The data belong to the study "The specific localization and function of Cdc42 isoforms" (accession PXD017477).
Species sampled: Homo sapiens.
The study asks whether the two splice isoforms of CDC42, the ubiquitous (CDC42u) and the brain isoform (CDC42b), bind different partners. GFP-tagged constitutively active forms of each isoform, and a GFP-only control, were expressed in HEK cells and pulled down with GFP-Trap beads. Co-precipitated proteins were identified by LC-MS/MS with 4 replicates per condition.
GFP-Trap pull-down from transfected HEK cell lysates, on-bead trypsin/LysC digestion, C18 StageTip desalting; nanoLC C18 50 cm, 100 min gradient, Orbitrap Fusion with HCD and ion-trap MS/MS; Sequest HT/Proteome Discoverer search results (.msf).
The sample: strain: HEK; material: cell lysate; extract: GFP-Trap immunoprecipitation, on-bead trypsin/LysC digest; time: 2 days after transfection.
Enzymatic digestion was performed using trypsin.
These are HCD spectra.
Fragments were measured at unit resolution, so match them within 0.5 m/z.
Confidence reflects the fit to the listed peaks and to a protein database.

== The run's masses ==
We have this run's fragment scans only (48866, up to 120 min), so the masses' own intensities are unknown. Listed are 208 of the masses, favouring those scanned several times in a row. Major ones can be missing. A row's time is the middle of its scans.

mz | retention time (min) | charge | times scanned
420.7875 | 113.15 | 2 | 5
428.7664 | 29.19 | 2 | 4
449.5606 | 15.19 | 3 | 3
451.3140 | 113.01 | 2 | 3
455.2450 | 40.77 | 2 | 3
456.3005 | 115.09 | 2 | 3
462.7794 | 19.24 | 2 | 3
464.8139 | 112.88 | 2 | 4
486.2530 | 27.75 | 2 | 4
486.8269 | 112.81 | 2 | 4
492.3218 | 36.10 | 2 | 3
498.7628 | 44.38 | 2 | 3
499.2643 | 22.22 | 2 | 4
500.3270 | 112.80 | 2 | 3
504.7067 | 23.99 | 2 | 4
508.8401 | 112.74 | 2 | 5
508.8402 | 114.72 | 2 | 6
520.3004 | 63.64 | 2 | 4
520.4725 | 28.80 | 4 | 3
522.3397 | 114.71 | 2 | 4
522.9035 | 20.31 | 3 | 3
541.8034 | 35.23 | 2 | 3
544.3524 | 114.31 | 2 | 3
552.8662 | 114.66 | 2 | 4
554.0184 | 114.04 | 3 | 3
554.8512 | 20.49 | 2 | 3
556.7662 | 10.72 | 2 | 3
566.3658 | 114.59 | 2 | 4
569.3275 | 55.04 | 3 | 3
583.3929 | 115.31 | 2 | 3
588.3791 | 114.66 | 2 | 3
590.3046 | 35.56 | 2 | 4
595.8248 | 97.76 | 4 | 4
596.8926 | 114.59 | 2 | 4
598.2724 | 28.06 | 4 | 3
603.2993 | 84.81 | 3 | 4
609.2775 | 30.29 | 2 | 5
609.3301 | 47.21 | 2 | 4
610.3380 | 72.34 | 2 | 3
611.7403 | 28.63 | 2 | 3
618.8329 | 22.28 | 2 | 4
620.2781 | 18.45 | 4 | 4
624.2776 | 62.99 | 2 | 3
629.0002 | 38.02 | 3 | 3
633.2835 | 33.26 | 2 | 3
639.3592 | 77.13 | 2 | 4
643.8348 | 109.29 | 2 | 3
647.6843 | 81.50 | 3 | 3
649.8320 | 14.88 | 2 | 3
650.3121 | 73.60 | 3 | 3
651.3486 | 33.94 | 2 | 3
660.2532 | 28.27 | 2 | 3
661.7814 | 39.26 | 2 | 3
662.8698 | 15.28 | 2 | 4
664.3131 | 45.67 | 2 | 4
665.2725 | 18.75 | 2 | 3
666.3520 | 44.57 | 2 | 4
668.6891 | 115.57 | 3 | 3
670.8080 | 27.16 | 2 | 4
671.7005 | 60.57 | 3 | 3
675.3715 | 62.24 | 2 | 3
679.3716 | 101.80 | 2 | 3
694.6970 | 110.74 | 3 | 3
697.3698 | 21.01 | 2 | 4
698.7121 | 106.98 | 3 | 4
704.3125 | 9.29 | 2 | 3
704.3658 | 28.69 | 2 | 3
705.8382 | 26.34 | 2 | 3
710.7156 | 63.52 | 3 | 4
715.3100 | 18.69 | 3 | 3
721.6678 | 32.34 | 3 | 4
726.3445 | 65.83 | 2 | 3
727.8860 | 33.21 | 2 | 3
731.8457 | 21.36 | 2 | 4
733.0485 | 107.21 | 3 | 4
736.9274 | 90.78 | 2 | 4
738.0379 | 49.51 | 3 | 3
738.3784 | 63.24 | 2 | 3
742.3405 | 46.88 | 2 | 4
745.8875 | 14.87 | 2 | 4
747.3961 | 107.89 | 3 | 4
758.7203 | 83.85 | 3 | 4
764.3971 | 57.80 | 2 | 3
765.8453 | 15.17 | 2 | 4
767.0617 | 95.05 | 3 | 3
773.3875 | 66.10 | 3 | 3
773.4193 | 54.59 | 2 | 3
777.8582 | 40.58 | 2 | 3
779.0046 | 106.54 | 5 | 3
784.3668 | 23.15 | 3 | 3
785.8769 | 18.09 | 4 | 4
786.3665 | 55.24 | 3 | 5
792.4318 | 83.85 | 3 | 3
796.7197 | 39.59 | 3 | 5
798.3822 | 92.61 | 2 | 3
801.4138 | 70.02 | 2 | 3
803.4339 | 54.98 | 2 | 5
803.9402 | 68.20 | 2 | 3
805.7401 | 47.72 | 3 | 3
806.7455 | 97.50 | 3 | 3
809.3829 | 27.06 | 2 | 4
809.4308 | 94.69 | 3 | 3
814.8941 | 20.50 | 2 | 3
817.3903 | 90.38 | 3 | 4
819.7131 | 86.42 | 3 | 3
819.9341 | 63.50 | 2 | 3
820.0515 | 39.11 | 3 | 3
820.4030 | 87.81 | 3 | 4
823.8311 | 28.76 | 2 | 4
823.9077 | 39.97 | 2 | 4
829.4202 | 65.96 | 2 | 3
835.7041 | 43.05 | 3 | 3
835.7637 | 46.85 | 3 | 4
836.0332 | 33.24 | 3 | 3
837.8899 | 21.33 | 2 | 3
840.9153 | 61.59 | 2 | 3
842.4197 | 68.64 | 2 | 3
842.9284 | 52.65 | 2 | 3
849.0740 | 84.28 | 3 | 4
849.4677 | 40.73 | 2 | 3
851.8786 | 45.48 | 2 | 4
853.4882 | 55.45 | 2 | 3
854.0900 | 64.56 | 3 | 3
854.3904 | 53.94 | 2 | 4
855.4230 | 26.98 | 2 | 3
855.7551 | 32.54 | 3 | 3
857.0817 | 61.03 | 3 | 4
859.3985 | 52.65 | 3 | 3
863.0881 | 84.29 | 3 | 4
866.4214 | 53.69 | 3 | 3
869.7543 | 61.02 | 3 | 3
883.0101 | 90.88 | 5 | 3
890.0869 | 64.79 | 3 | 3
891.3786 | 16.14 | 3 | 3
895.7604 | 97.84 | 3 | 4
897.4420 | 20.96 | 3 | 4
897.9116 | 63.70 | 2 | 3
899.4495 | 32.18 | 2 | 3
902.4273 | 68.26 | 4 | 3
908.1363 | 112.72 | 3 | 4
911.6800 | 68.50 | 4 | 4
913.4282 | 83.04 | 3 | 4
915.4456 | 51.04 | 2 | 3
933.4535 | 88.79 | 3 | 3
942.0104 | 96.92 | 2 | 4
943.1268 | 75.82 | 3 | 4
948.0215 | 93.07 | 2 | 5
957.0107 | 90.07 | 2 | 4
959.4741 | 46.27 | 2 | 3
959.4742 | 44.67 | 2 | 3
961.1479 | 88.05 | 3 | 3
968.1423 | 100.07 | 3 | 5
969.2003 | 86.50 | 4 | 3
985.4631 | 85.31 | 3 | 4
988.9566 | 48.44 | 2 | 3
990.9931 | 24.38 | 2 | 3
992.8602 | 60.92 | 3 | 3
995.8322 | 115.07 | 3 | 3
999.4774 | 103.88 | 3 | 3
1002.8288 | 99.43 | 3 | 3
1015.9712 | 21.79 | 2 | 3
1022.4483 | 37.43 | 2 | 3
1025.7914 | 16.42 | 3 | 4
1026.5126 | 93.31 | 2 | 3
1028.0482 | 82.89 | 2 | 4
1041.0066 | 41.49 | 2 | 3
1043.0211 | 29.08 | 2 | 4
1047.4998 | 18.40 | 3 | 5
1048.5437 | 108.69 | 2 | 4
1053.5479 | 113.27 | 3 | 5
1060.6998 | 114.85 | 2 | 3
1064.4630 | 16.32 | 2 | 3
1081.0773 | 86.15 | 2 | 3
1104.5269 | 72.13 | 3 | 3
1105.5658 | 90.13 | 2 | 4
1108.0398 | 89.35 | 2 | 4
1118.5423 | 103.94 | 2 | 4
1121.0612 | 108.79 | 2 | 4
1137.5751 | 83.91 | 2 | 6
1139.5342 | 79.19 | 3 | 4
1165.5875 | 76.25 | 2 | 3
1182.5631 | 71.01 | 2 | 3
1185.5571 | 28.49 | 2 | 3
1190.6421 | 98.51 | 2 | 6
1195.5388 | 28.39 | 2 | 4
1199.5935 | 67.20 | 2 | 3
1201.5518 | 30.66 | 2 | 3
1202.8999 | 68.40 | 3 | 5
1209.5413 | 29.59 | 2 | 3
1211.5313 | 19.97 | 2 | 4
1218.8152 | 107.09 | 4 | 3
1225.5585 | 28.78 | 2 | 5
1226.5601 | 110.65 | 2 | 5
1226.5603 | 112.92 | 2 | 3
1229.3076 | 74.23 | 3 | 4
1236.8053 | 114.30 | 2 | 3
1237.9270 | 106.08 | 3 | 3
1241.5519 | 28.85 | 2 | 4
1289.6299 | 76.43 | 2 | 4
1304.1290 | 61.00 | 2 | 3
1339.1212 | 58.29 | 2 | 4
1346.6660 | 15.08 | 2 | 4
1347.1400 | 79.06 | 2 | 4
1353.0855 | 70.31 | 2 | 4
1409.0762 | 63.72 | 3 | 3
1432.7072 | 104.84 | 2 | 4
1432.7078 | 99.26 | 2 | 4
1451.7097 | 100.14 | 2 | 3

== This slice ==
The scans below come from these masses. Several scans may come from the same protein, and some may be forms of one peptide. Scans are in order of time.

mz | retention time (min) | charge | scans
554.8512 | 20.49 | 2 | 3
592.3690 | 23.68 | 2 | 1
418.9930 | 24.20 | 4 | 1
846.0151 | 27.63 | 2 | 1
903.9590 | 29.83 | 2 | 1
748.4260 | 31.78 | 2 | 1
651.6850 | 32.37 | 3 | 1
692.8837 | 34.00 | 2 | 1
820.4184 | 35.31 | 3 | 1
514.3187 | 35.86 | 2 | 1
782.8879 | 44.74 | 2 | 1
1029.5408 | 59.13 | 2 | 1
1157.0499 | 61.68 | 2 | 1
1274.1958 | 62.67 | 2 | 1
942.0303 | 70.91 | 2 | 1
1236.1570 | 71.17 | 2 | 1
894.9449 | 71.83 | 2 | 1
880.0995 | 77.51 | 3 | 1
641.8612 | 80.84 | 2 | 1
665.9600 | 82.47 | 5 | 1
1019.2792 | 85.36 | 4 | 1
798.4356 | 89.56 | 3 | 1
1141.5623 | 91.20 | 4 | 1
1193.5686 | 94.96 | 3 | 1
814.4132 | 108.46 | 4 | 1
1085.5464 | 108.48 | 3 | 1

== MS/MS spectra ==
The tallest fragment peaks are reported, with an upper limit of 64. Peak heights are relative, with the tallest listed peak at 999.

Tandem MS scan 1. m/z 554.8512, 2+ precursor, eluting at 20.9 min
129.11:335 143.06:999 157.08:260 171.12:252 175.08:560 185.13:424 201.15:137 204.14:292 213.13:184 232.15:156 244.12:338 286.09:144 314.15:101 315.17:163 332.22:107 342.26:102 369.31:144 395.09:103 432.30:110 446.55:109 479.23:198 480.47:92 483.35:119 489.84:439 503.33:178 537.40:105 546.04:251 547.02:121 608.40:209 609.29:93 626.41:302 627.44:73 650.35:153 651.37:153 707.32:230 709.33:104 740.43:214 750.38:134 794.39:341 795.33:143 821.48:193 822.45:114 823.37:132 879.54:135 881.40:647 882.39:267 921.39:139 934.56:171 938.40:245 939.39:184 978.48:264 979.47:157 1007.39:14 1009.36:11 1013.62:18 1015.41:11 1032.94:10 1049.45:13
Possible peptides: {"VLRNPAVALR": "99%"}
Annotated peaks:
  157.08 y1-H2O
  175.08 y1
  185.13 a2
  213.13 b2
  369.31 b3
  483.35 b4
  546.04 precursor-H2O++
  608.40 y6-H2O
  609.29 y6-H2O M+1
  626.41 y6
  627.44 y6 M+1
  740.43 y7
  750.38 b7
  821.48 b8
  822.45 b8 M+1
  879.54 y8-NH3
  934.56 b9

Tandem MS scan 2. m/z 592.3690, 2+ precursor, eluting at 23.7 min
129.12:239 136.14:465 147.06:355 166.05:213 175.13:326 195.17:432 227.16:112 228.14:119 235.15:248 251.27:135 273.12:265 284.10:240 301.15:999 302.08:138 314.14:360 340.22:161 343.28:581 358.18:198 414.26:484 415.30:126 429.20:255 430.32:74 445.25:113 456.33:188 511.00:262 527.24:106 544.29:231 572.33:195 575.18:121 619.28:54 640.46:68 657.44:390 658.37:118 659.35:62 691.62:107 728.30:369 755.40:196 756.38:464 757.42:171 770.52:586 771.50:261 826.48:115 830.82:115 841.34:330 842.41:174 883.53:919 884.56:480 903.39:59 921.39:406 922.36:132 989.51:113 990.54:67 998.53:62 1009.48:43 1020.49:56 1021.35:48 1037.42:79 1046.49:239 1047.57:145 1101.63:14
Possible peptides: {"YHLLLVAAKR": "99%"}
Annotated peaks:
  175.13 y1
  273.12 a2
  284.10 b2-NH3
  301.15 b2
  414.26 b3
  415.30 b3 M+1
  445.25 y4
  511.00 y9++
  527.24 b4
  544.29 y5
  657.44 y6
  658.37 y6 M+1
  770.52 y7
  771.50 y7 M+1
  883.53 y8
  884.56 y8 M+1
  1009.48 b9

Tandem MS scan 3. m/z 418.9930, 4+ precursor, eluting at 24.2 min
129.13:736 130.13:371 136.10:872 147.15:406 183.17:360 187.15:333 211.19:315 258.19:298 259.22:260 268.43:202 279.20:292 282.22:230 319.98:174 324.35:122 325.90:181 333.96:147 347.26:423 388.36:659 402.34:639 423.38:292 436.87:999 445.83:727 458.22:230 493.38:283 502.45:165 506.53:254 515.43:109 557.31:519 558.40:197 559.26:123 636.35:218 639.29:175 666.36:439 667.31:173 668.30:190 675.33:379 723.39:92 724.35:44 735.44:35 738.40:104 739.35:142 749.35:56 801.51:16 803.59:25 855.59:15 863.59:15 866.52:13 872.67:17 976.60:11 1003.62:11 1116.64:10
Possible peptides: {"HRSLTAHSLLPLAEK": "99%"}
Annotated peaks:
  129.13 y1-H2O
  147.15 y1
  258.19 y2-H2O
  279.20 y5++
  333.96 b6++
  347.26 y3
  402.34 b7++
  436.87 b8-H2O++
  445.83 b8++
  493.38 b9-H2O++
  502.45 b9++
  557.31 y5
  558.40 y5 M+1
  666.36 b6
  667.31 b6 M+1
  803.59 b7
  1003.62 b9
  1116.64 b10

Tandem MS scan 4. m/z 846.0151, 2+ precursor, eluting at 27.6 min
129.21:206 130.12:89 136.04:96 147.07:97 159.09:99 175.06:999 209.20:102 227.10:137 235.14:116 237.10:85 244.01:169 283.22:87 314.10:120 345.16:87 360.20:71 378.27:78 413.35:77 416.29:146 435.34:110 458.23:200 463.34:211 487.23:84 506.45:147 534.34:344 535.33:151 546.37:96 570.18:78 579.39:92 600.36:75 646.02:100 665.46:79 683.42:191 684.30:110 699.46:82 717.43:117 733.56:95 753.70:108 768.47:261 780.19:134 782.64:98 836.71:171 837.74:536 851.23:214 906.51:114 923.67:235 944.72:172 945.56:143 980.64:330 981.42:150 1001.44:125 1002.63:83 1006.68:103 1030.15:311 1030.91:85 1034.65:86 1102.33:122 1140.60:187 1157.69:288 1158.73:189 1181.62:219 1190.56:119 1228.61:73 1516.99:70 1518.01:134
Possible peptides: {"ILVHAPHPPLSVVRR": "99%"}
Annotated peaks:
  175.06 y1
  209.20 b2-H2O
  227.10 b2
  314.10 y2-NH3
  413.35 y3-NH3
  435.34 a4
  463.34 b4
  506.45 a5
  534.34 b5
  535.33 b5 M+1
  579.39 y10++
  683.42 y12++
  768.47 b7
  906.51 y8-NH3
  923.67 y8
  1157.69 y10
  1158.73 y10 M+1
  1228.61 y11
  1516.99 b14

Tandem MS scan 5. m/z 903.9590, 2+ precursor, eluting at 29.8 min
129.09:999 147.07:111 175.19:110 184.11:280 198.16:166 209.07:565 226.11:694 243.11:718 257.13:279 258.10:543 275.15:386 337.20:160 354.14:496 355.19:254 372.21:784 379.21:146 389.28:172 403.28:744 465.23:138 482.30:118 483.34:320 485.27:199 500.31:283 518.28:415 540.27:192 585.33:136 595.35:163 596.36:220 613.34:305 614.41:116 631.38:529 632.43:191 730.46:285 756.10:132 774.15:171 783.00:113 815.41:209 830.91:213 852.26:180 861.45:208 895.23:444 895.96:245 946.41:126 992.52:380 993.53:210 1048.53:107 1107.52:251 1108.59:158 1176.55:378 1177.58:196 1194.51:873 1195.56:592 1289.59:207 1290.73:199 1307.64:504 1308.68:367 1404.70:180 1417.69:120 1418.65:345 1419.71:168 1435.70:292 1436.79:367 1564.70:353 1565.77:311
Possible peptides: {"NKEQLSDMMVLDKQK": "99%"}
Annotated peaks:
  129.09 y1-H2O
  147.07 y1
  226.11 b2-NH3
  243.11 b2
  257.13 y2-H2O
  258.10 y2-NH3
  275.15 y2
  354.14 b3-H2O
  372.21 b3
  403.28 y3
  482.30 b4-H2O
  500.31 b4 or y4-H2O
  518.28 y4
  585.33 a5
  595.35 b5-H2O
  596.36 b5-NH3
  613.34 b5
  614.41 b5 M+1
  631.38 y5
  632.43 y5 M+1
  730.46 y6
  783.00 y13++
  815.41 b7
  830.91 b14++
  861.45 y7
  895.23 precursor-H2O++
  946.41 b8
  992.52 y8
  993.53 y8 M+1
  1107.52 y9
  1108.59 y9 M+1
  1176.55 b10
  1194.51 y10
  1195.56 y10 M+1
  1289.59 b11
  1290.73 b11 M+1
  1307.64 y11
  1308.68 y11 M+1
  1404.70 b12
  1417.69 y12-H2O
  1418.65 y12-NH3
  1419.71 y12-NH3 M+1
  1435.70 y12
  1564.70 y13
  1565.77 y13 M+1

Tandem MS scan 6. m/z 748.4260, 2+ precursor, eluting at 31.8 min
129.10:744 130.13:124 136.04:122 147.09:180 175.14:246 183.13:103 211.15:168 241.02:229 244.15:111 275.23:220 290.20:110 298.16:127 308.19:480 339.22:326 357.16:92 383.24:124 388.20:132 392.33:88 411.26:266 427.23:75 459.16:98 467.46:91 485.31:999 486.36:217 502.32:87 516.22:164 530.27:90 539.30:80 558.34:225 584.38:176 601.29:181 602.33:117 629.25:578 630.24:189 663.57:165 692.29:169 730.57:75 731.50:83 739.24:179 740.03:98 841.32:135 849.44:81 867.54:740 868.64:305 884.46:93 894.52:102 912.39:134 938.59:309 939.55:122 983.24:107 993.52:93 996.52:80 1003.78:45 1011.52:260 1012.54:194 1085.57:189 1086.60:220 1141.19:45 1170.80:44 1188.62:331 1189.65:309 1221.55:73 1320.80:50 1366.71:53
Possible peptides: {"LGHCFAPSVVPLKK": "90%"}
Annotated peaks:
  129.10 y1-H2O
  147.09 y1
  275.23 y2
  290.20 b3-H2O
  308.19 b3
  383.24 a4
  388.20 y3
  411.26 b4
  485.31 y4
  486.36 y4 M+1
  530.27 a5
  558.34 b5
  584.38 y5
  601.29 a6
  629.25 b6
  630.24 b6 M+1
  663.57 y12++
  739.24 precursor-H2O++
  867.54 y8
  868.64 y8 M+1
  884.46 a9
  912.39 b9
  938.59 y9
  939.55 y9 M+1
  993.52 b10-H2O
  1011.52 b10
  1012.54 b10 M+1
  1085.57 y10
  1170.80 y11-H2O
  1188.62 y11
  1189.65 y11 M+1
  1221.55 b12

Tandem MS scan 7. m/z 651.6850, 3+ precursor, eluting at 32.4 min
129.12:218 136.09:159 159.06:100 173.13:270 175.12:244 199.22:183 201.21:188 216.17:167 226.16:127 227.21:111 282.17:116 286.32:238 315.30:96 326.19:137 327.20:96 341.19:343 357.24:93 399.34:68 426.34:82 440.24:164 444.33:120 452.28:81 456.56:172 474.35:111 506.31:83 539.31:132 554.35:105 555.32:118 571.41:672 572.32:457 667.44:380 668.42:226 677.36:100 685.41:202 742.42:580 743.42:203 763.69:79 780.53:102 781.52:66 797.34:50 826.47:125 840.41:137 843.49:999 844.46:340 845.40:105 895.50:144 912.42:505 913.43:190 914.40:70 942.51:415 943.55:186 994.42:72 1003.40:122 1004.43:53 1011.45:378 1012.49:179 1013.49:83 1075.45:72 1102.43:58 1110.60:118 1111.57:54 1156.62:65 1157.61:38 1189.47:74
Possible peptides: {"SKVEQPQDVVTGNPTVVR": "99%"}
Annotated peaks:
  175.12 y1
  216.17 b2
  286.32 y5++
  315.30 b3
  399.34 b7++
  426.34 b4-H2O
  444.33 b4
  474.35 y4
  506.31 b9++
  554.35 b5-H2O or y5-NH3
  555.32 b5-NH3
  571.41 y5
  667.44 y6-H2O
  685.41 y6
  742.42 y7
  743.42 y7 M+1
  797.34 b7
  826.47 y8-NH3
  840.41 b16++
  843.49 y8
  844.46 y8 M+1
  895.50 b8-NH3
  912.42 b8
  913.43 b8 M+1
  942.51 y9
  943.55 y9 M+1
  994.42 b9-NH3
  1011.45 b9
  1012.49 b9 M+1
  1110.60 b10
  1111.57 b10 M+1
  1156.62 y11
  1157.61 y11 M+1

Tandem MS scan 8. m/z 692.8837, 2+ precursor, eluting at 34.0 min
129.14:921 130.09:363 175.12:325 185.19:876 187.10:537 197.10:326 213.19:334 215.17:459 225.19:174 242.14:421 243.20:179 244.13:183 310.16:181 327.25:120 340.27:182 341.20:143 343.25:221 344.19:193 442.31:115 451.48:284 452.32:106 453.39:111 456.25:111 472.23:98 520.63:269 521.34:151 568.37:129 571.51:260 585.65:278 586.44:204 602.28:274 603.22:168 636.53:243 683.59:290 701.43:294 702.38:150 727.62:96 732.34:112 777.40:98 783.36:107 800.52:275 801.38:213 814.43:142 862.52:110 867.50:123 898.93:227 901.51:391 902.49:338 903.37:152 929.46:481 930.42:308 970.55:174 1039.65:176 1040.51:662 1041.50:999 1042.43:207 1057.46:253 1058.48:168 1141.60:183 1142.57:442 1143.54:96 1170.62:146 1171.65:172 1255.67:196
Possible peptides: {"ITLQEVVSHCKK": "90%"}
Annotated peaks:
  129.14 y1-H2O
  187.10 a2
  197.10 b2-H2O
  215.17 b2
  310.16 b3-H2O
  456.25 b4
  568.37 b5-NH3
  602.28 y5
  636.53 y11++
  701.43 y6
  702.38 y6 M+1
  783.36 b7 or y7-NH3
  800.52 y7
  929.46 y8
  930.42 y8 M+1
  1039.65 y9-H2O
  1057.46 y9
  1058.48 y9 M+1
  1170.62 y10

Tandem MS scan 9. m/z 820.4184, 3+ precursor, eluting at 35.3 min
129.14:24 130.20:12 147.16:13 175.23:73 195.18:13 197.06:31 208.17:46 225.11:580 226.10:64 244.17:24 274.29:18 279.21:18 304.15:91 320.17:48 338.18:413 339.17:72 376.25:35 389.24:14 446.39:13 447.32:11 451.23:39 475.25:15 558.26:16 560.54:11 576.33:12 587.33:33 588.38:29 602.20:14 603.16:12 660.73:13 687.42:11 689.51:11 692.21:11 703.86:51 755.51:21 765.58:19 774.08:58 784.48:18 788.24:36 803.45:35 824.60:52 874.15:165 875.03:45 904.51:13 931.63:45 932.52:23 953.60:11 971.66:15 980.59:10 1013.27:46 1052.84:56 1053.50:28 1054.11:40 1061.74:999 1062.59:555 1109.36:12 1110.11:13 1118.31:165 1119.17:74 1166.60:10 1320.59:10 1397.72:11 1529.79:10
Possible peptides: {"SHLPYDVTPEQALSHPEVQRR": "99%"}
Annotated peaks:
  175.23 y1
  197.06 a2
  225.11 b2
  320.17 b3-H2O
  338.18 b3
  774.08 y13++
  824.60 y14++
  874.15 y15++
  931.63 y16++
  1013.27 y17++
  1061.74 y18++
  1118.31 y19++

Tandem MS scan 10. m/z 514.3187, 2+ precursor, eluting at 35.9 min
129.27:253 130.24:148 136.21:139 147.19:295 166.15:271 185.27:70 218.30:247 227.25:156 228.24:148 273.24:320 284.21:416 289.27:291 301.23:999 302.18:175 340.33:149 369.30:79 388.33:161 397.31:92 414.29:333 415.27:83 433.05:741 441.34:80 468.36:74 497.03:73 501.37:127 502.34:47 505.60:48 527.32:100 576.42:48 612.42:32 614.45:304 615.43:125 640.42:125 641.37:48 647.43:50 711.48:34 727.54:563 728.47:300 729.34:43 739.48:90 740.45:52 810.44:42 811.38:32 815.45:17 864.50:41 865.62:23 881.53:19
Compared with scan 2, this peptide measures about 156.10 Da lighter. The peaks in common include scan 2's b2, b3 and b4. Moved by the same mass: that scan's y4 to 289.27 (y3 here), y5 to 388.33 (y4 here), y6 to 501.37 (y5 here), y7 to 614.45 (y6 here), y8 to 727.54 (y7 here).
Possible peptides: {"YHLLLVAAK": "99%"}
Annotated peaks:
  129.27 y1-H2O
  147.19 y1
  218.30 y2
  273.24 a2
  289.27 y3
  301.23 b2
  388.33 y4
  414.29 b3
  415.27 b3 M+1
  433.05 y8++
  441.34 b8++
  501.37 y5
  502.34 y5 M+1
  505.60 precursor-H2O++
  527.32 b4
  612.42 a5
  614.45 y6
  615.43 y6 M+1
  640.42 b5
  641.37 b5 M+1
  711.48 a6
  727.54 y7
  728.47 y7 M+1
  739.48 b6
  740.45 b6 M+1
  810.44 b7
  881.53 b8

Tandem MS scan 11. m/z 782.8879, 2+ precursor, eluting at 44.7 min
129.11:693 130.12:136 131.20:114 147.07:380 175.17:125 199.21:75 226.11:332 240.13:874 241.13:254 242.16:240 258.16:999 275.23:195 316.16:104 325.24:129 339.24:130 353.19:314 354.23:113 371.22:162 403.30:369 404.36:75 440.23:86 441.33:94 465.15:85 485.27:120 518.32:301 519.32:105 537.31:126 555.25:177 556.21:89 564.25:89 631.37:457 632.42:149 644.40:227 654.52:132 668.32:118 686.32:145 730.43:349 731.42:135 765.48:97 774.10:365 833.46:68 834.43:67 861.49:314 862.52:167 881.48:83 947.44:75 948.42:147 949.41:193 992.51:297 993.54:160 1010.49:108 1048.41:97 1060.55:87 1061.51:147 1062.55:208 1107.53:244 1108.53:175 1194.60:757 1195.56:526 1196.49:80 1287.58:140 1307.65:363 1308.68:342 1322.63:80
Relative to scan 5, the neutral mass is about 242.14 Da lighter. Recurring here: that scan's y4, y5, y6, y7, y8, y9, y10 and y11. Moved by the same mass: that scan's b5 to 371.22 (b3 here).
Possible peptides: {"EQLSDMMVLDKQK": "99%"}
Annotated peaks:
  129.11 y1-H2O
  147.07 y1
  240.13 b2-H2O
  258.16 b2
  275.23 y2
  353.19 b3-H2O
  371.22 b3
  403.30 y3
  404.36 y3 M+1
  440.23 b4-H2O
  441.33 b4-NH3
  518.32 y4
  519.32 y4 M+1
  555.25 b5-H2O
  631.37 y5
  632.42 y5 M+1
  654.52 y11++
  686.32 b6-H2O
  730.43 y6
  731.42 y6 M+1
  774.10 precursor-H2O++
  861.49 y7
  862.52 y7 M+1
  992.51 y8
  993.54 y8 M+1
  1107.53 y9
  1108.53 y9 M+1
  1194.60 y10
  1195.56 y10 M+1
  1307.65 y11
  1308.68 y11 M+1

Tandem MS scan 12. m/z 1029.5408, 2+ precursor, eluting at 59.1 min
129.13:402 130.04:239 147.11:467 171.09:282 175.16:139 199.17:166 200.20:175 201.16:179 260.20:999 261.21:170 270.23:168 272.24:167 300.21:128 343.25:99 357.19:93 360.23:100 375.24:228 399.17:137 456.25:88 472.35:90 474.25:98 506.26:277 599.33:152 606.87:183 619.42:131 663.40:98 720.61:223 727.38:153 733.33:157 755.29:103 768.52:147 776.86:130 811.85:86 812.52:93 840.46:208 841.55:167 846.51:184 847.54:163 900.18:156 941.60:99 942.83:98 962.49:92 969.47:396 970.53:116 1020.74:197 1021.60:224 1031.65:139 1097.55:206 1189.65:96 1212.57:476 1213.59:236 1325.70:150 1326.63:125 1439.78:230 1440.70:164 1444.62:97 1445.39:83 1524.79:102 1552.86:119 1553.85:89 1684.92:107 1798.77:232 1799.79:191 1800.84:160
Possible peptides: {"IRSNQQLEQDLNIMDIK": "99%"}
Annotated peaks:
  129.13 y1-H2O
  147.11 y1
  260.20 y2
  270.23 b2
  357.19 b3
  375.24 y3
  472.35 y8-H2O++
  506.26 y4
  599.33 b5
  606.87 b10++
  619.42 y5
  663.40 b11++
  720.61 b12++
  727.38 b6
  733.33 y6
  776.86 b13++
  812.52 a7
  840.46 b7
  846.51 y7
  900.18 b15++
  969.47 b8
  970.53 b8 M+1
  1020.74 precursor-H2O++
  1097.55 b9
  1212.57 b10
  1213.59 b10 M+1
  1325.70 b11
  1326.63 b11 M+1
  1439.78 b12
  1440.70 b12 M+1
  1524.79 a13
  1552.86 b13
  1553.85 b13 M+1
  1798.77 b15
  1799.79 b15 M+1

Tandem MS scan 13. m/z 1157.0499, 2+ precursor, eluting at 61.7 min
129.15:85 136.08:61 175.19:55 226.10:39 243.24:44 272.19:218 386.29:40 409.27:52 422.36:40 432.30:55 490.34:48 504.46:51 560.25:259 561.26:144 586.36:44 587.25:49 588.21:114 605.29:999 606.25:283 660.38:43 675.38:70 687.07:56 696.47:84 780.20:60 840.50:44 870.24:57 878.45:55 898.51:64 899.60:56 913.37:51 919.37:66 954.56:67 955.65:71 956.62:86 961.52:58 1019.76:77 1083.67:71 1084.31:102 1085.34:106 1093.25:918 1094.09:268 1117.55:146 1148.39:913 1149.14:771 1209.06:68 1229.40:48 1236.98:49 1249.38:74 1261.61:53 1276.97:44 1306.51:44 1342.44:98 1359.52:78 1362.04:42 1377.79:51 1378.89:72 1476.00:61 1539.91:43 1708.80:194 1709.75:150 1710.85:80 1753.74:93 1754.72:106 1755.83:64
Possible peptides: {"RDFADWYLEQLNSDREQK": "99%"}
Annotated peaks:
  129.15 a1 or y1-H2O
  136.08 immonium Y
  272.19 b2
  386.29 y3-H2O
  490.34 b4
  560.25 y4
  587.25 b5-H2O
  588.21 b5-NH3
  605.29 b5
  606.25 b5 M+1
  675.38 y5
  954.56 b7
  1084.31 b17++
  1117.55 y9
  1148.39 precursor-H2O++
  1306.51 b10-H2O
  1359.52 y11
  1708.80 y13
  1709.75 y13 M+1
  1753.74 b14
  1754.72 b14 M+1

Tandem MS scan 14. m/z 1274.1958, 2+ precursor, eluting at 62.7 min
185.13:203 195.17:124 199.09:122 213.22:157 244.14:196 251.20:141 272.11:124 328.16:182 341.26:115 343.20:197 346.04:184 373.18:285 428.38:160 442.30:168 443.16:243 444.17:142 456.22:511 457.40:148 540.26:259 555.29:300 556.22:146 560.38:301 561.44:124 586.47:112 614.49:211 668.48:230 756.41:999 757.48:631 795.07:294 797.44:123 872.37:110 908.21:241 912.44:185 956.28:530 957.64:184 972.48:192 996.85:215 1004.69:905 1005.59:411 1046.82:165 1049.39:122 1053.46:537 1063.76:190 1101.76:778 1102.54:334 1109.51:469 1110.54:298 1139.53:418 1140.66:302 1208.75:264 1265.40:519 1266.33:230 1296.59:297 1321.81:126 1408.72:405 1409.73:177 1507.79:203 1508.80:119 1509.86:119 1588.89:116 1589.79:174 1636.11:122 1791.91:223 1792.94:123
Possible peptides: {"VIQDVLEDKVLSVHTDPVHLYK": "99%"}
Annotated peaks:
  185.13 a2
  195.17 b2-H2O
  213.22 b2
  341.26 b3
  456.22 b4
  457.40 b4 M+1
  555.29 b5
  556.22 b5 M+1
  560.38 y4
  561.44 y4 M+1
  668.48 b6
  756.41 y6
  757.48 y6 M+1
  797.44 b7
  912.44 b8
  972.48 y8
  1046.82 y18++
  1109.51 y9
  1110.54 y9 M+1
  1139.53 b10
  1140.66 b10 M+1
  1208.75 y10
  1265.40 precursor-H2O++
  1321.81 b12-H2O
  1408.72 y12
  1409.73 y12 M+1
  1507.79 y13
  1508.80 y13 M+1
  1791.91 b16
  1792.94 b16 M+1

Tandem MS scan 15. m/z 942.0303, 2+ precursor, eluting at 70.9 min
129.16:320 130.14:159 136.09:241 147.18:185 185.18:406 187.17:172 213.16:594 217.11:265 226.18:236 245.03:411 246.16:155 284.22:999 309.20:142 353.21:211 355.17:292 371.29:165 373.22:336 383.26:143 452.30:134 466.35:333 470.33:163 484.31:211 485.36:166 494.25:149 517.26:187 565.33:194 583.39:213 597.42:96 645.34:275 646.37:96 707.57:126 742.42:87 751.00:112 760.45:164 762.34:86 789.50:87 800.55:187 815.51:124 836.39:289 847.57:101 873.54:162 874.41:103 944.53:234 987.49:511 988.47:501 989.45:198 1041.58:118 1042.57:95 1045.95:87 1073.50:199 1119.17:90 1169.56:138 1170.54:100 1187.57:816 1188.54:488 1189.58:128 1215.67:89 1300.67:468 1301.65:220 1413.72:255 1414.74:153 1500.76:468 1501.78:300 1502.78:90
Possible peptides: {"VLAVSLINEALDKGSPEK": "99%"}
Annotated peaks:
  129.16 y1-H2O
  147.18 y1
  185.18 a2
  213.16 b2
  284.22 b3
  355.17 y3-H2O
  373.22 y3
  383.26 b4
  452.30 b5-H2O
  470.33 b5
  517.26 y5
  565.33 b6-H2O
  583.39 b6
  645.34 y6
  646.37 y6 M+1
  707.57 y13++
  742.42 y7-H2O
  751.00 y14++
  760.45 y7
  800.55 y15++
  873.54 y8
  874.41 y8 M+1
  944.53 y9
  1073.50 y10
  1169.56 y11-H2O
  1187.57 y11
  1188.54 y11 M+1
  1300.67 y12
  1301.65 y12 M+1
  1413.72 y13
  1414.74 y13 M+1
  1500.76 y14
  1501.78 y14 M+1

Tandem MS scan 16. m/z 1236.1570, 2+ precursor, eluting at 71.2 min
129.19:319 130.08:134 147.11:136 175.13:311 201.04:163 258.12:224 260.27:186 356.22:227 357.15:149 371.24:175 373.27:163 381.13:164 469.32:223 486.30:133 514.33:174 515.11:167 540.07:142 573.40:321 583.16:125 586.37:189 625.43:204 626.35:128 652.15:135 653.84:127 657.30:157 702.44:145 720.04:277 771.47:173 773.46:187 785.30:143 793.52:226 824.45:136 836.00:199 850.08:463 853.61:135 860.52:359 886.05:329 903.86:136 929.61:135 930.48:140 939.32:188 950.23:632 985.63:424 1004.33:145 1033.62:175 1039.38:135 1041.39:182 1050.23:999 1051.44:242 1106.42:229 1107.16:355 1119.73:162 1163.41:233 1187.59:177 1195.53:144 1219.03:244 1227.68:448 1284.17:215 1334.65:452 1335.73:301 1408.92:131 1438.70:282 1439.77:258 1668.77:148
Possible peptides: {"RFAHLLNQSQQDFLAEAELLK": "99%"}
Annotated peaks:
  129.19 a1
  147.11 y1
  260.27 y2
  356.22 y3-NH3
  373.27 y3
  573.40 y5
  625.43 b5
  702.44 y6
  720.04 b12++
  773.46 y7
  793.52 b13++
  824.45 a7
  850.08 b14++
  950.23 b16++
  985.63 b17++
  1033.62 y9
  1050.23 b18++
  1195.53 b10
  1438.70 b12
  1439.77 b12 M+1

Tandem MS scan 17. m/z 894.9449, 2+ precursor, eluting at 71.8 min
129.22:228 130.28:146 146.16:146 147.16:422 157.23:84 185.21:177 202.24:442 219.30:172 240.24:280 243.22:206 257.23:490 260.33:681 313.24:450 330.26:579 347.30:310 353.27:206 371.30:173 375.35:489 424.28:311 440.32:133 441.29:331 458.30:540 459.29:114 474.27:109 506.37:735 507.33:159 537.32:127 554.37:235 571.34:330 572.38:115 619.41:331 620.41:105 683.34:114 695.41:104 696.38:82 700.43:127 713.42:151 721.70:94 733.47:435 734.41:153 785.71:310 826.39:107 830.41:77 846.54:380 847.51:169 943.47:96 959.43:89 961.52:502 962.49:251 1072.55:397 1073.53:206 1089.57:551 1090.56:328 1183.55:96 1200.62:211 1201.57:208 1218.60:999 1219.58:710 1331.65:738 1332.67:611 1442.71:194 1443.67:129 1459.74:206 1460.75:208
Compared with scan 12, this peptide measures about 269.19 Da lighter. Recurring here: that scan's y1, y2, y3, y4, y5, y6 and y7. Shifted by that mass: that scan's b5 to 330.26 (b3 here), b6 to 458.30 (b4 here), b7 to 571.34 (b5 here), b8 to 700.43 (b6 here), b10 to 943.47 (b8 here).
Possible peptides: {"SNQQLEQDLNIMDIK": "99%"}
Annotated peaks:
  129.22 y1-H2O
  147.16 y1
  185.21 b2-NH3
  202.24 b2
  243.22 y2-NH3
  260.33 y2
  313.24 b3-NH3
  330.26 b3
  375.35 y3
  440.32 b4-H2O
  441.29 b4-NH3
  458.30 b4
  459.29 b4 M+1
  506.37 y4
  507.33 y4 M+1
  554.37 b5-NH3
  571.34 b5
  572.38 b5 M+1
  619.41 y5
  620.41 y5 M+1
  683.34 b6-NH3
  700.43 b6
  733.47 y6
  734.41 y6 M+1
  846.54 y7
  847.51 y7 M+1
  943.47 b8
  961.52 y8
  962.49 y8 M+1
  1089.57 y9
  1090.56 y9 M+1
  1200.62 y10-H2O
  1218.60 y10
  1219.58 y10 M+1
  1331.65 y11
  1332.67 y11 M+1
  1442.71 y12-NH3
  1443.67 y12-NH3 M+1
  1459.74 y12
  1460.75 y12 M+1

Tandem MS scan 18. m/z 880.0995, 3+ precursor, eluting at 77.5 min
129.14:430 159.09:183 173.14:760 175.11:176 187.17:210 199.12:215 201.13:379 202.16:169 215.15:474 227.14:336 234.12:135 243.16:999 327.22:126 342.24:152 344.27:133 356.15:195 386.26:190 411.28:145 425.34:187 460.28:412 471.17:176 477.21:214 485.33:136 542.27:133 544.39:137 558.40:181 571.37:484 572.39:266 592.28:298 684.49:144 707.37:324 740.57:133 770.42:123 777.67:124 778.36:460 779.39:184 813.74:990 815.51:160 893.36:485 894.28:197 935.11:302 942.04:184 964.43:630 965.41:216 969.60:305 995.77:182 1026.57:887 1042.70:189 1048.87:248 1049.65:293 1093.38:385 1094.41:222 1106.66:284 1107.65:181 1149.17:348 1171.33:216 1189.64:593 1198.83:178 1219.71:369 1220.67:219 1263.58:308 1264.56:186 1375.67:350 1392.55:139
Possible peptides: {"LEVSLTLTNKFEGLEADADDSNTR": "99%"}
Annotated peaks:
  175.11 y1
  215.15 a2
  243.16 b2
  342.24 b3
  411.28 b4-H2O
  460.28 y4-NH3
  477.21 y4
  542.27 b5
  592.28 y5
  707.37 y6
  770.42 y14++
  778.36 y7
  779.39 y7 M+1
  893.36 y8
  894.28 y8 M+1
  942.04 y17++
  964.43 y9
  965.41 y9 M+1
  1048.87 y19++
  1093.38 y10
  1094.41 y10 M+1
  1149.17 y21++
  1198.83 y22++
  1263.58 y12
  1264.56 y12 M+1
  1375.67 b12
  1392.55 y13

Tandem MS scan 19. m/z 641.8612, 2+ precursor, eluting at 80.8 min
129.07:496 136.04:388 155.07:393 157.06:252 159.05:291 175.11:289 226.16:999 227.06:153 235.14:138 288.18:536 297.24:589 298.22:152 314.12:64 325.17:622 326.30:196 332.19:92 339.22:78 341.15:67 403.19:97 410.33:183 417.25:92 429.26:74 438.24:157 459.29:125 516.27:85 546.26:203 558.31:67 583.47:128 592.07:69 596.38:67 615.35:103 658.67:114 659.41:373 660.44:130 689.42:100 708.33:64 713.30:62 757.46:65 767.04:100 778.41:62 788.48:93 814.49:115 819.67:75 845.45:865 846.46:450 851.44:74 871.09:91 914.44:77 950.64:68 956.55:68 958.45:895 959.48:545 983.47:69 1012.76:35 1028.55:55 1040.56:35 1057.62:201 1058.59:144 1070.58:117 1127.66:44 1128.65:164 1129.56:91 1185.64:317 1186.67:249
Possible peptides: {"PGAVLWLEEIR": "99%"}
Annotated peaks:
  155.07 b2
  157.06 y1-H2O
  159.05 immonium W
  175.11 y1
  226.16 b3
  288.18 y2
  325.17 b4
  417.25 y3
  438.24 b5
  546.26 y4
  596.38 a6
  659.41 y5
  660.44 y5 M+1
  845.45 y6
  846.46 y6 M+1
  958.45 y7
  959.48 y7 M+1
  1040.56 y8-NH3
  1057.62 y8
  1058.59 y8 M+1
  1128.65 y9
  1129.56 y9 M+1
  1185.64 y10
  1186.67 y10 M+1

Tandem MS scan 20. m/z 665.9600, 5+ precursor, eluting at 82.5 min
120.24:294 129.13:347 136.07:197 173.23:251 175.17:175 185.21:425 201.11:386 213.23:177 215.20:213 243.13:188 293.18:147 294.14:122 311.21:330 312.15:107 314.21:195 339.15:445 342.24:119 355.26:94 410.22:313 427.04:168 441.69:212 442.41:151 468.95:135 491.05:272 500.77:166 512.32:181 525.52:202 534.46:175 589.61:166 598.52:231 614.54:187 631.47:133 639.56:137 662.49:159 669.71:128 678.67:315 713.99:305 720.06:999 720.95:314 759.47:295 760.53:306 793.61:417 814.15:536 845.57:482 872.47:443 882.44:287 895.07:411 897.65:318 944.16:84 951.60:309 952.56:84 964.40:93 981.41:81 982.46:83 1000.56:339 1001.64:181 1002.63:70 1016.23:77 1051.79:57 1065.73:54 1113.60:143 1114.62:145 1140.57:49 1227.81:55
Possible peptides: {"RFAHLLNQSQQDFLAEAELLKLQEEVVR selected as M+1": "85%", "RFAHLLN[+0.9840]QSQQDFLAEAELLKLQEEVVR": "10%"}
The extra dalton could be deamidation or an isotope peak.
Annotated peaks (top candidate):
  120.24 immonium F
  129.13 a1
  175.17 y1
  355.26 y3-H2O
  427.04 b7++
  491.05 b8++
  500.77 y8++
  512.32 b4
  534.46 b9++
  598.52 b10++
  631.47 y5
  678.67 y11++
  713.99 y12++
  720.06 b12++
  759.47 y6
  793.61 b13++
  814.15 y14++
  872.47 y7
  944.16 y16++
  982.46 y8-H2O
  1000.56 y8
  1065.73 y18++
  1113.60 y9

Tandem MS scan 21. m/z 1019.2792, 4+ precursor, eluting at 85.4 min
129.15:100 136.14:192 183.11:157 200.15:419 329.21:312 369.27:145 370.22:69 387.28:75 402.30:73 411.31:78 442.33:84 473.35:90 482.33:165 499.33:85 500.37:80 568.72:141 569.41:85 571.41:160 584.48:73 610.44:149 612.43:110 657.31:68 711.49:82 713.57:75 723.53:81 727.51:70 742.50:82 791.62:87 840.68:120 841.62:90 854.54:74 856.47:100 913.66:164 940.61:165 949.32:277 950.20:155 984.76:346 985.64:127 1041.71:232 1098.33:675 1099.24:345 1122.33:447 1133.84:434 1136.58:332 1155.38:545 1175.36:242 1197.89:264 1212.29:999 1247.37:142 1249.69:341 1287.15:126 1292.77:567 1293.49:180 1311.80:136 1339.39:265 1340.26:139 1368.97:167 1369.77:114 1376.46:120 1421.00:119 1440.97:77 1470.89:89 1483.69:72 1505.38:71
Possible peptides: {"AQELGLVELLEKEEVQAGVAAANTKGDQEQAMLHAVQR": "99%"}
Annotated peaks:
  183.11 b2-NH3
  200.15 b2
  329.21 b3
  402.30 y3
  442.33 b4
  473.35 y4
  482.33 b5-NH3
  499.33 b5
  584.48 a6
  610.44 y5
  612.43 b6
  711.49 b7
  723.53 y6
  791.62 b14++
  840.68 b8 or b15++
  854.54 y7
  856.47 y15++
  913.66 y16++
  940.61 b17++
  984.76 y18++
  1098.33 y21++
  1122.33 y31+++
  1133.84 y22++
  1155.38 y32+++
  1197.89 y23++
  1247.37 y24++
  1249.69 y35+++
  1292.77 y36+++
  1311.80 y25++
  1376.46 y26++

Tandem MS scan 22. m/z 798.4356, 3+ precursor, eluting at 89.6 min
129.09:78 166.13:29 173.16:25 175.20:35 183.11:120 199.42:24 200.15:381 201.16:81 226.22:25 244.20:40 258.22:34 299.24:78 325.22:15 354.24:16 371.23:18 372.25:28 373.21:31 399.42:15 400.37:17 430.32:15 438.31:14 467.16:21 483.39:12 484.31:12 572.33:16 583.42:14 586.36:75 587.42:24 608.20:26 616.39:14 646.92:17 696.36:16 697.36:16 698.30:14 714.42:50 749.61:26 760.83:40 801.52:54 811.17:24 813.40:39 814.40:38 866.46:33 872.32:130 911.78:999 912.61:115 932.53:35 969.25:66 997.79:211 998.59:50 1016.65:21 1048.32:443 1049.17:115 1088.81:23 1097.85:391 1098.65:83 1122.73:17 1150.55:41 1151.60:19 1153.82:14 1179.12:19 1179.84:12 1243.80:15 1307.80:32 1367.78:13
Possible peptides: {"AQVTGDPGAVLWLEEIRQGVVR": "90%"}
Annotated peaks:
  175.20 y1
  183.11 b2-NH3
  200.15 b2
  299.24 b3
  372.25 a4
  373.21 y3
  608.20 y16+++
  714.42 y6
  749.61 y12++
  911.78 y16++
  969.25 y17++
  997.79 y18++
  1048.32 y19++
  1088.81 y20-H2O++
  1097.85 y20++

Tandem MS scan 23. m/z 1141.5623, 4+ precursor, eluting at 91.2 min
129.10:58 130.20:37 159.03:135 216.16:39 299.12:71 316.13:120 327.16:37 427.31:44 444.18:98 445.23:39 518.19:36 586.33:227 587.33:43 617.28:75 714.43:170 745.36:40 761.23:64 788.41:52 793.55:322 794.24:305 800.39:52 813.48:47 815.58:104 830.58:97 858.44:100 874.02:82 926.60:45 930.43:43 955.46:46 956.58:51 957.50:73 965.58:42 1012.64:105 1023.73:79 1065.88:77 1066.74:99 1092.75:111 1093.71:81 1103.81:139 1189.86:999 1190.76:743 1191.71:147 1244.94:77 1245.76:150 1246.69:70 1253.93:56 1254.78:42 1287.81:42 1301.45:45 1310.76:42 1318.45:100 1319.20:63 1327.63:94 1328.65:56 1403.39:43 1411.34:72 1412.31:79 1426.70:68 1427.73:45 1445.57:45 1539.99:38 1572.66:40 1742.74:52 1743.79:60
Possible peptides: {"DGTAYYFHLQTFQGIWEQPPGCPLNTSHLTREEIQSAVTK": "90%"}
Annotated peaks:
  129.10 y1-H2O
  159.03 immonium W
  327.16 b4-H2O
  761.23 y21+++
  793.55 y22+++
  815.58 b14++
  830.58 y23-NH3+++ or y23-H2O+++
  858.44 y8-NH3
  955.46 b8
  1012.64 y18++
  1092.75 y20++
  1189.86 y22++
  1253.93 y23++
  1318.45 y24++
  1411.34 y25++
  1426.70 b12-H2O
  1427.73 b12-H2O M+1
  1572.66 b13
  1742.74 b15
  1743.79 b15 M+1

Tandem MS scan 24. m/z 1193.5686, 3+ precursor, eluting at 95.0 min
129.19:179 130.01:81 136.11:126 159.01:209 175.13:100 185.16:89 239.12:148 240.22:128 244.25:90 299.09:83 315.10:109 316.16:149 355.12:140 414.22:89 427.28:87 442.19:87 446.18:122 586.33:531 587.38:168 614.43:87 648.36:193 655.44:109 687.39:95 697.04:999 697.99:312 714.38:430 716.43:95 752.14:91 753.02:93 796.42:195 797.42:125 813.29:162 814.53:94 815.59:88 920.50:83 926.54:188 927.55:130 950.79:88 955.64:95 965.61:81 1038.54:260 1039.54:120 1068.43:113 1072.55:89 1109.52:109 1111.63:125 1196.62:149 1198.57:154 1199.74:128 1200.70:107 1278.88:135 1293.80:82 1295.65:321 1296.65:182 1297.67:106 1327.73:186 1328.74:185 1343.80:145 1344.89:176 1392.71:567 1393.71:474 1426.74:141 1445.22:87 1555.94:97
Possible peptides: {"DGTAYYFHLQTFQGIWEQPPGCPLNTSHLTR selected as M+1": "65%", "DGTAYYFHLQTFQGIWEQPPGCPLN[+0.9840]TSHLTR": "10%", "DGTAYYFHLQTFQ[+0.9840]GIWEQPPGCPLNTSHLTR": "10%", "DGTAYYFHLQTFQGIWEQ[+0.9840]PPGCPLNTSHLTR": "5%"}
The extra dalton could be deamidation or an isotope peak.
Annotated peaks (top candidate):
  136.11 immonium Y
  159.01 immonium W
  175.13 y1
  648.36 y12++
  697.04 y13++
  714.38 y6
  1038.54 y9
  1039.54 y9 M+1
  1068.43 b9
  1196.62 b10
  1198.57 y11
  1199.74 y11 M+1
  1295.65 y12
  1296.65 y12 M+1
  1392.71 y13
  1393.71 y13 M+1
  1445.22 y25-H2O++

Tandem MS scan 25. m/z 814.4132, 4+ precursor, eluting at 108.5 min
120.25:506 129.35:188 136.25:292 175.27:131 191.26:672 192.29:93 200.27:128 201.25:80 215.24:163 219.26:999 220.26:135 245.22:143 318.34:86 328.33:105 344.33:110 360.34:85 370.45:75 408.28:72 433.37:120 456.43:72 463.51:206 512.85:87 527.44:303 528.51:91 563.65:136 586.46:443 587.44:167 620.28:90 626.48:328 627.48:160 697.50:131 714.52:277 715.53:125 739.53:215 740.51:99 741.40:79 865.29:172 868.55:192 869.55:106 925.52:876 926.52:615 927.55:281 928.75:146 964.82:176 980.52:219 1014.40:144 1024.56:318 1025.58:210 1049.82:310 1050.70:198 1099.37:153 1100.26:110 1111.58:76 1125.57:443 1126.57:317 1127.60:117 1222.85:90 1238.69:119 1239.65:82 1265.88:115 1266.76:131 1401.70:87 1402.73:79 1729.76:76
Possible peptides: {"FAVDEYSDMVAVAKPMVYITVGELVNTHR": "99%"}
Annotated peaks:
  120.25 immonium F
  136.25 immonium Y
  175.27 y1
  191.26 a2
  219.26 b2
  318.34 b3
  370.45 y6++
  433.37 b4
  463.51 y8++
  512.85 y9++
  527.44 y4
  528.51 y4 M+1
  563.65 y10++
  626.48 y5
  627.48 y5 M+1
  697.50 a6
  739.53 y6
  740.51 y6 M+1
  865.29 y15++
  868.55 y7
  869.55 y7 M+1
  925.52 y8
  926.52 y8 M+1
  964.82 y17++
  1014.40 y18++
  1024.56 y9
  1025.58 y9 M+1
  1049.82 y19++
  1099.37 y20++
  1125.57 y10
  1126.57 y10 M+1
  1238.69 y11
  1239.65 y11 M+1
  1265.88 y23++
  1401.70 y12
  1402.73 y12 M+1

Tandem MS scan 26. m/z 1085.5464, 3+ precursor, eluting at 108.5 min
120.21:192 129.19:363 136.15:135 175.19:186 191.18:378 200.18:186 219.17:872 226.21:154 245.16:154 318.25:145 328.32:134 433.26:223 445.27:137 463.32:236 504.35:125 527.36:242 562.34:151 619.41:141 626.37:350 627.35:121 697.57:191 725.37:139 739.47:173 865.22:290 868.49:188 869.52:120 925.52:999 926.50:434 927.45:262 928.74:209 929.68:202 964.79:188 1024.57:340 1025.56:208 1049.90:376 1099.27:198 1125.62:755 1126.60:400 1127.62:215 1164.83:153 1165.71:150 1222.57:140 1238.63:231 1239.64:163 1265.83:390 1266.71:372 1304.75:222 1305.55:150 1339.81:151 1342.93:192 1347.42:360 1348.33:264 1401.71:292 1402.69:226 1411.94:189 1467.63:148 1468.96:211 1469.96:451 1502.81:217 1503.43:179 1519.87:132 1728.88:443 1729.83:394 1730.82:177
Same neutral mass as scan 25, at another charge and at about the same time. Shared peaks include that scan's y10, y11, y12, y15++, y17++, y19++, y20++ and y23++.
Possible peptides: {"FAVDEYSDMVAVAKPMVYITVGELVNTHR": "99%"}
Annotated peaks:
  120.21 immonium F
  136.15 immonium Y
  175.19 y1
  191.18 a2
  219.17 b2
  318.25 b3
  433.26 b4
  463.32 y8++
  527.36 y4
  562.34 b5
  626.37 y5
  627.35 y5 M+1
  725.37 b6
  739.47 y6
  865.22 y15++
  868.49 y7
  869.52 y7 M+1
  925.52 y8
  926.50 y8 M+1
  964.79 y17++
  1024.57 y9
  1025.56 y9 M+1
  1049.90 y19++
  1099.27 y20++
  1125.62 y10
  1126.60 y10 M+1
  1164.83 y21++
  1222.57 y22++
  1238.63 y11
  1239.64 y11 M+1
  1265.83 y23++
  1347.42 y24++
  1401.71 y12
  1402.69 y12 M+1
  1411.94 y25++
  1728.88 y15
  1729.83 y15 M+1

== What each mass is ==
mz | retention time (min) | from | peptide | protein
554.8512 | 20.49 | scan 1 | VLRNPAVALR | IQGAP3
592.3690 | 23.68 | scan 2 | YHLLLVAAKR | IQGAP3
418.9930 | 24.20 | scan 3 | HRSLTAHSLLPLAEK | IQGAP3
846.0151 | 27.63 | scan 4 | ILVHAPHPPLSVVRR | IQGAP3
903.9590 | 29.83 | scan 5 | NKEQLSDMMVLDKQK | IQGAP3
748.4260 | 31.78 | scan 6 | LGHCFAPSVVPLKK | IQGAP3
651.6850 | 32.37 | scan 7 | SKVEQPQDVVTGNPTVVR | IQGAP3
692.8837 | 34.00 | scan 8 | ITLQEVVSHCKK | IQGAP3
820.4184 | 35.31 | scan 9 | SHLPYDVTPEQALSHPEVQRR | IQGAP3
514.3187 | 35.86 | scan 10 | YHLLLVAAK | IQGAP3
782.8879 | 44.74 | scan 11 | EQLSDMMVLDKQK | IQGAP3
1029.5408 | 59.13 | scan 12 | IRSNQQLEQDLNIMDIK | IQGAP3
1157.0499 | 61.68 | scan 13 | RDFADWYLEQLNSDREQK | IQGAP3
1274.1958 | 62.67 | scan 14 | VIQDVLEDKVLSVHTDPVHLYK | IQGAP3
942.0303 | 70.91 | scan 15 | VLAVSLINEALDKGSPEK | IQGAP3
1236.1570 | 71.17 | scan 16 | RFAHLLNQSQQDFLAEAELLK | IQGAP3
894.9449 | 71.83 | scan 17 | SNQQLEQDLNIMDIK | IQGAP3
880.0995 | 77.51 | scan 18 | LEVSLTLTNKFEGLEADADDSNTR | IQGAP3
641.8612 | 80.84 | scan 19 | PGAVLWLEEIR | IQGAP3
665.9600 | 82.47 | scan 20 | RFAHLLNQSQQDFLAEAELLKLQEEVVR selected as M+1 | IQGAP3
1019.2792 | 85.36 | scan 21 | AQELGLVELLEKEEVQAGVAAANTKGDQEQAMLHAVQR | IQGAP3
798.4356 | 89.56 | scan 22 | AQVTGDPGAVLWLEEIRQGVVR | IQGAP3
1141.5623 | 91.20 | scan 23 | DGTAYYFHLQTFQGIWEQPPGCPLNTSHLTREEIQSAVTK | IQGAP3
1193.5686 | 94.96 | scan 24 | DGTAYYFHLQTFQGIWEQPPGCPLNTSHLTR selected as M+1 (uncertain) | IQGAP3
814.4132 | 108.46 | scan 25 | FAVDEYSDMVAVAKPMVYITVGELVNTHR | IQGAP3
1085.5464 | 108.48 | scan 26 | FAVDEYSDMVAVAKPMVYITVGELVNTHR | IQGAP3

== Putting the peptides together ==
- Scans 1, 2, 3, 4, 5, 6, 7, 8, 9, 10, 11, 12, 13, 14, 15, 16, 17, 18, 19, 20, 21, 22, 23, 24, 25 and 26: 25 peptides of Ras GTPase-activating-like protein IQGAP3 (IQGAP3, Q86VI3). These scans cover residues 71-84, 328-383, 525-542, 565-574, 577-598, 631-640, 677-716, 842-883, 885-901, 910-921, 926-940, 1020-1037, 1059-1080, 1094-1114, 1263-1291, 1340-1363 and 1422-1436 of its 1631 residues.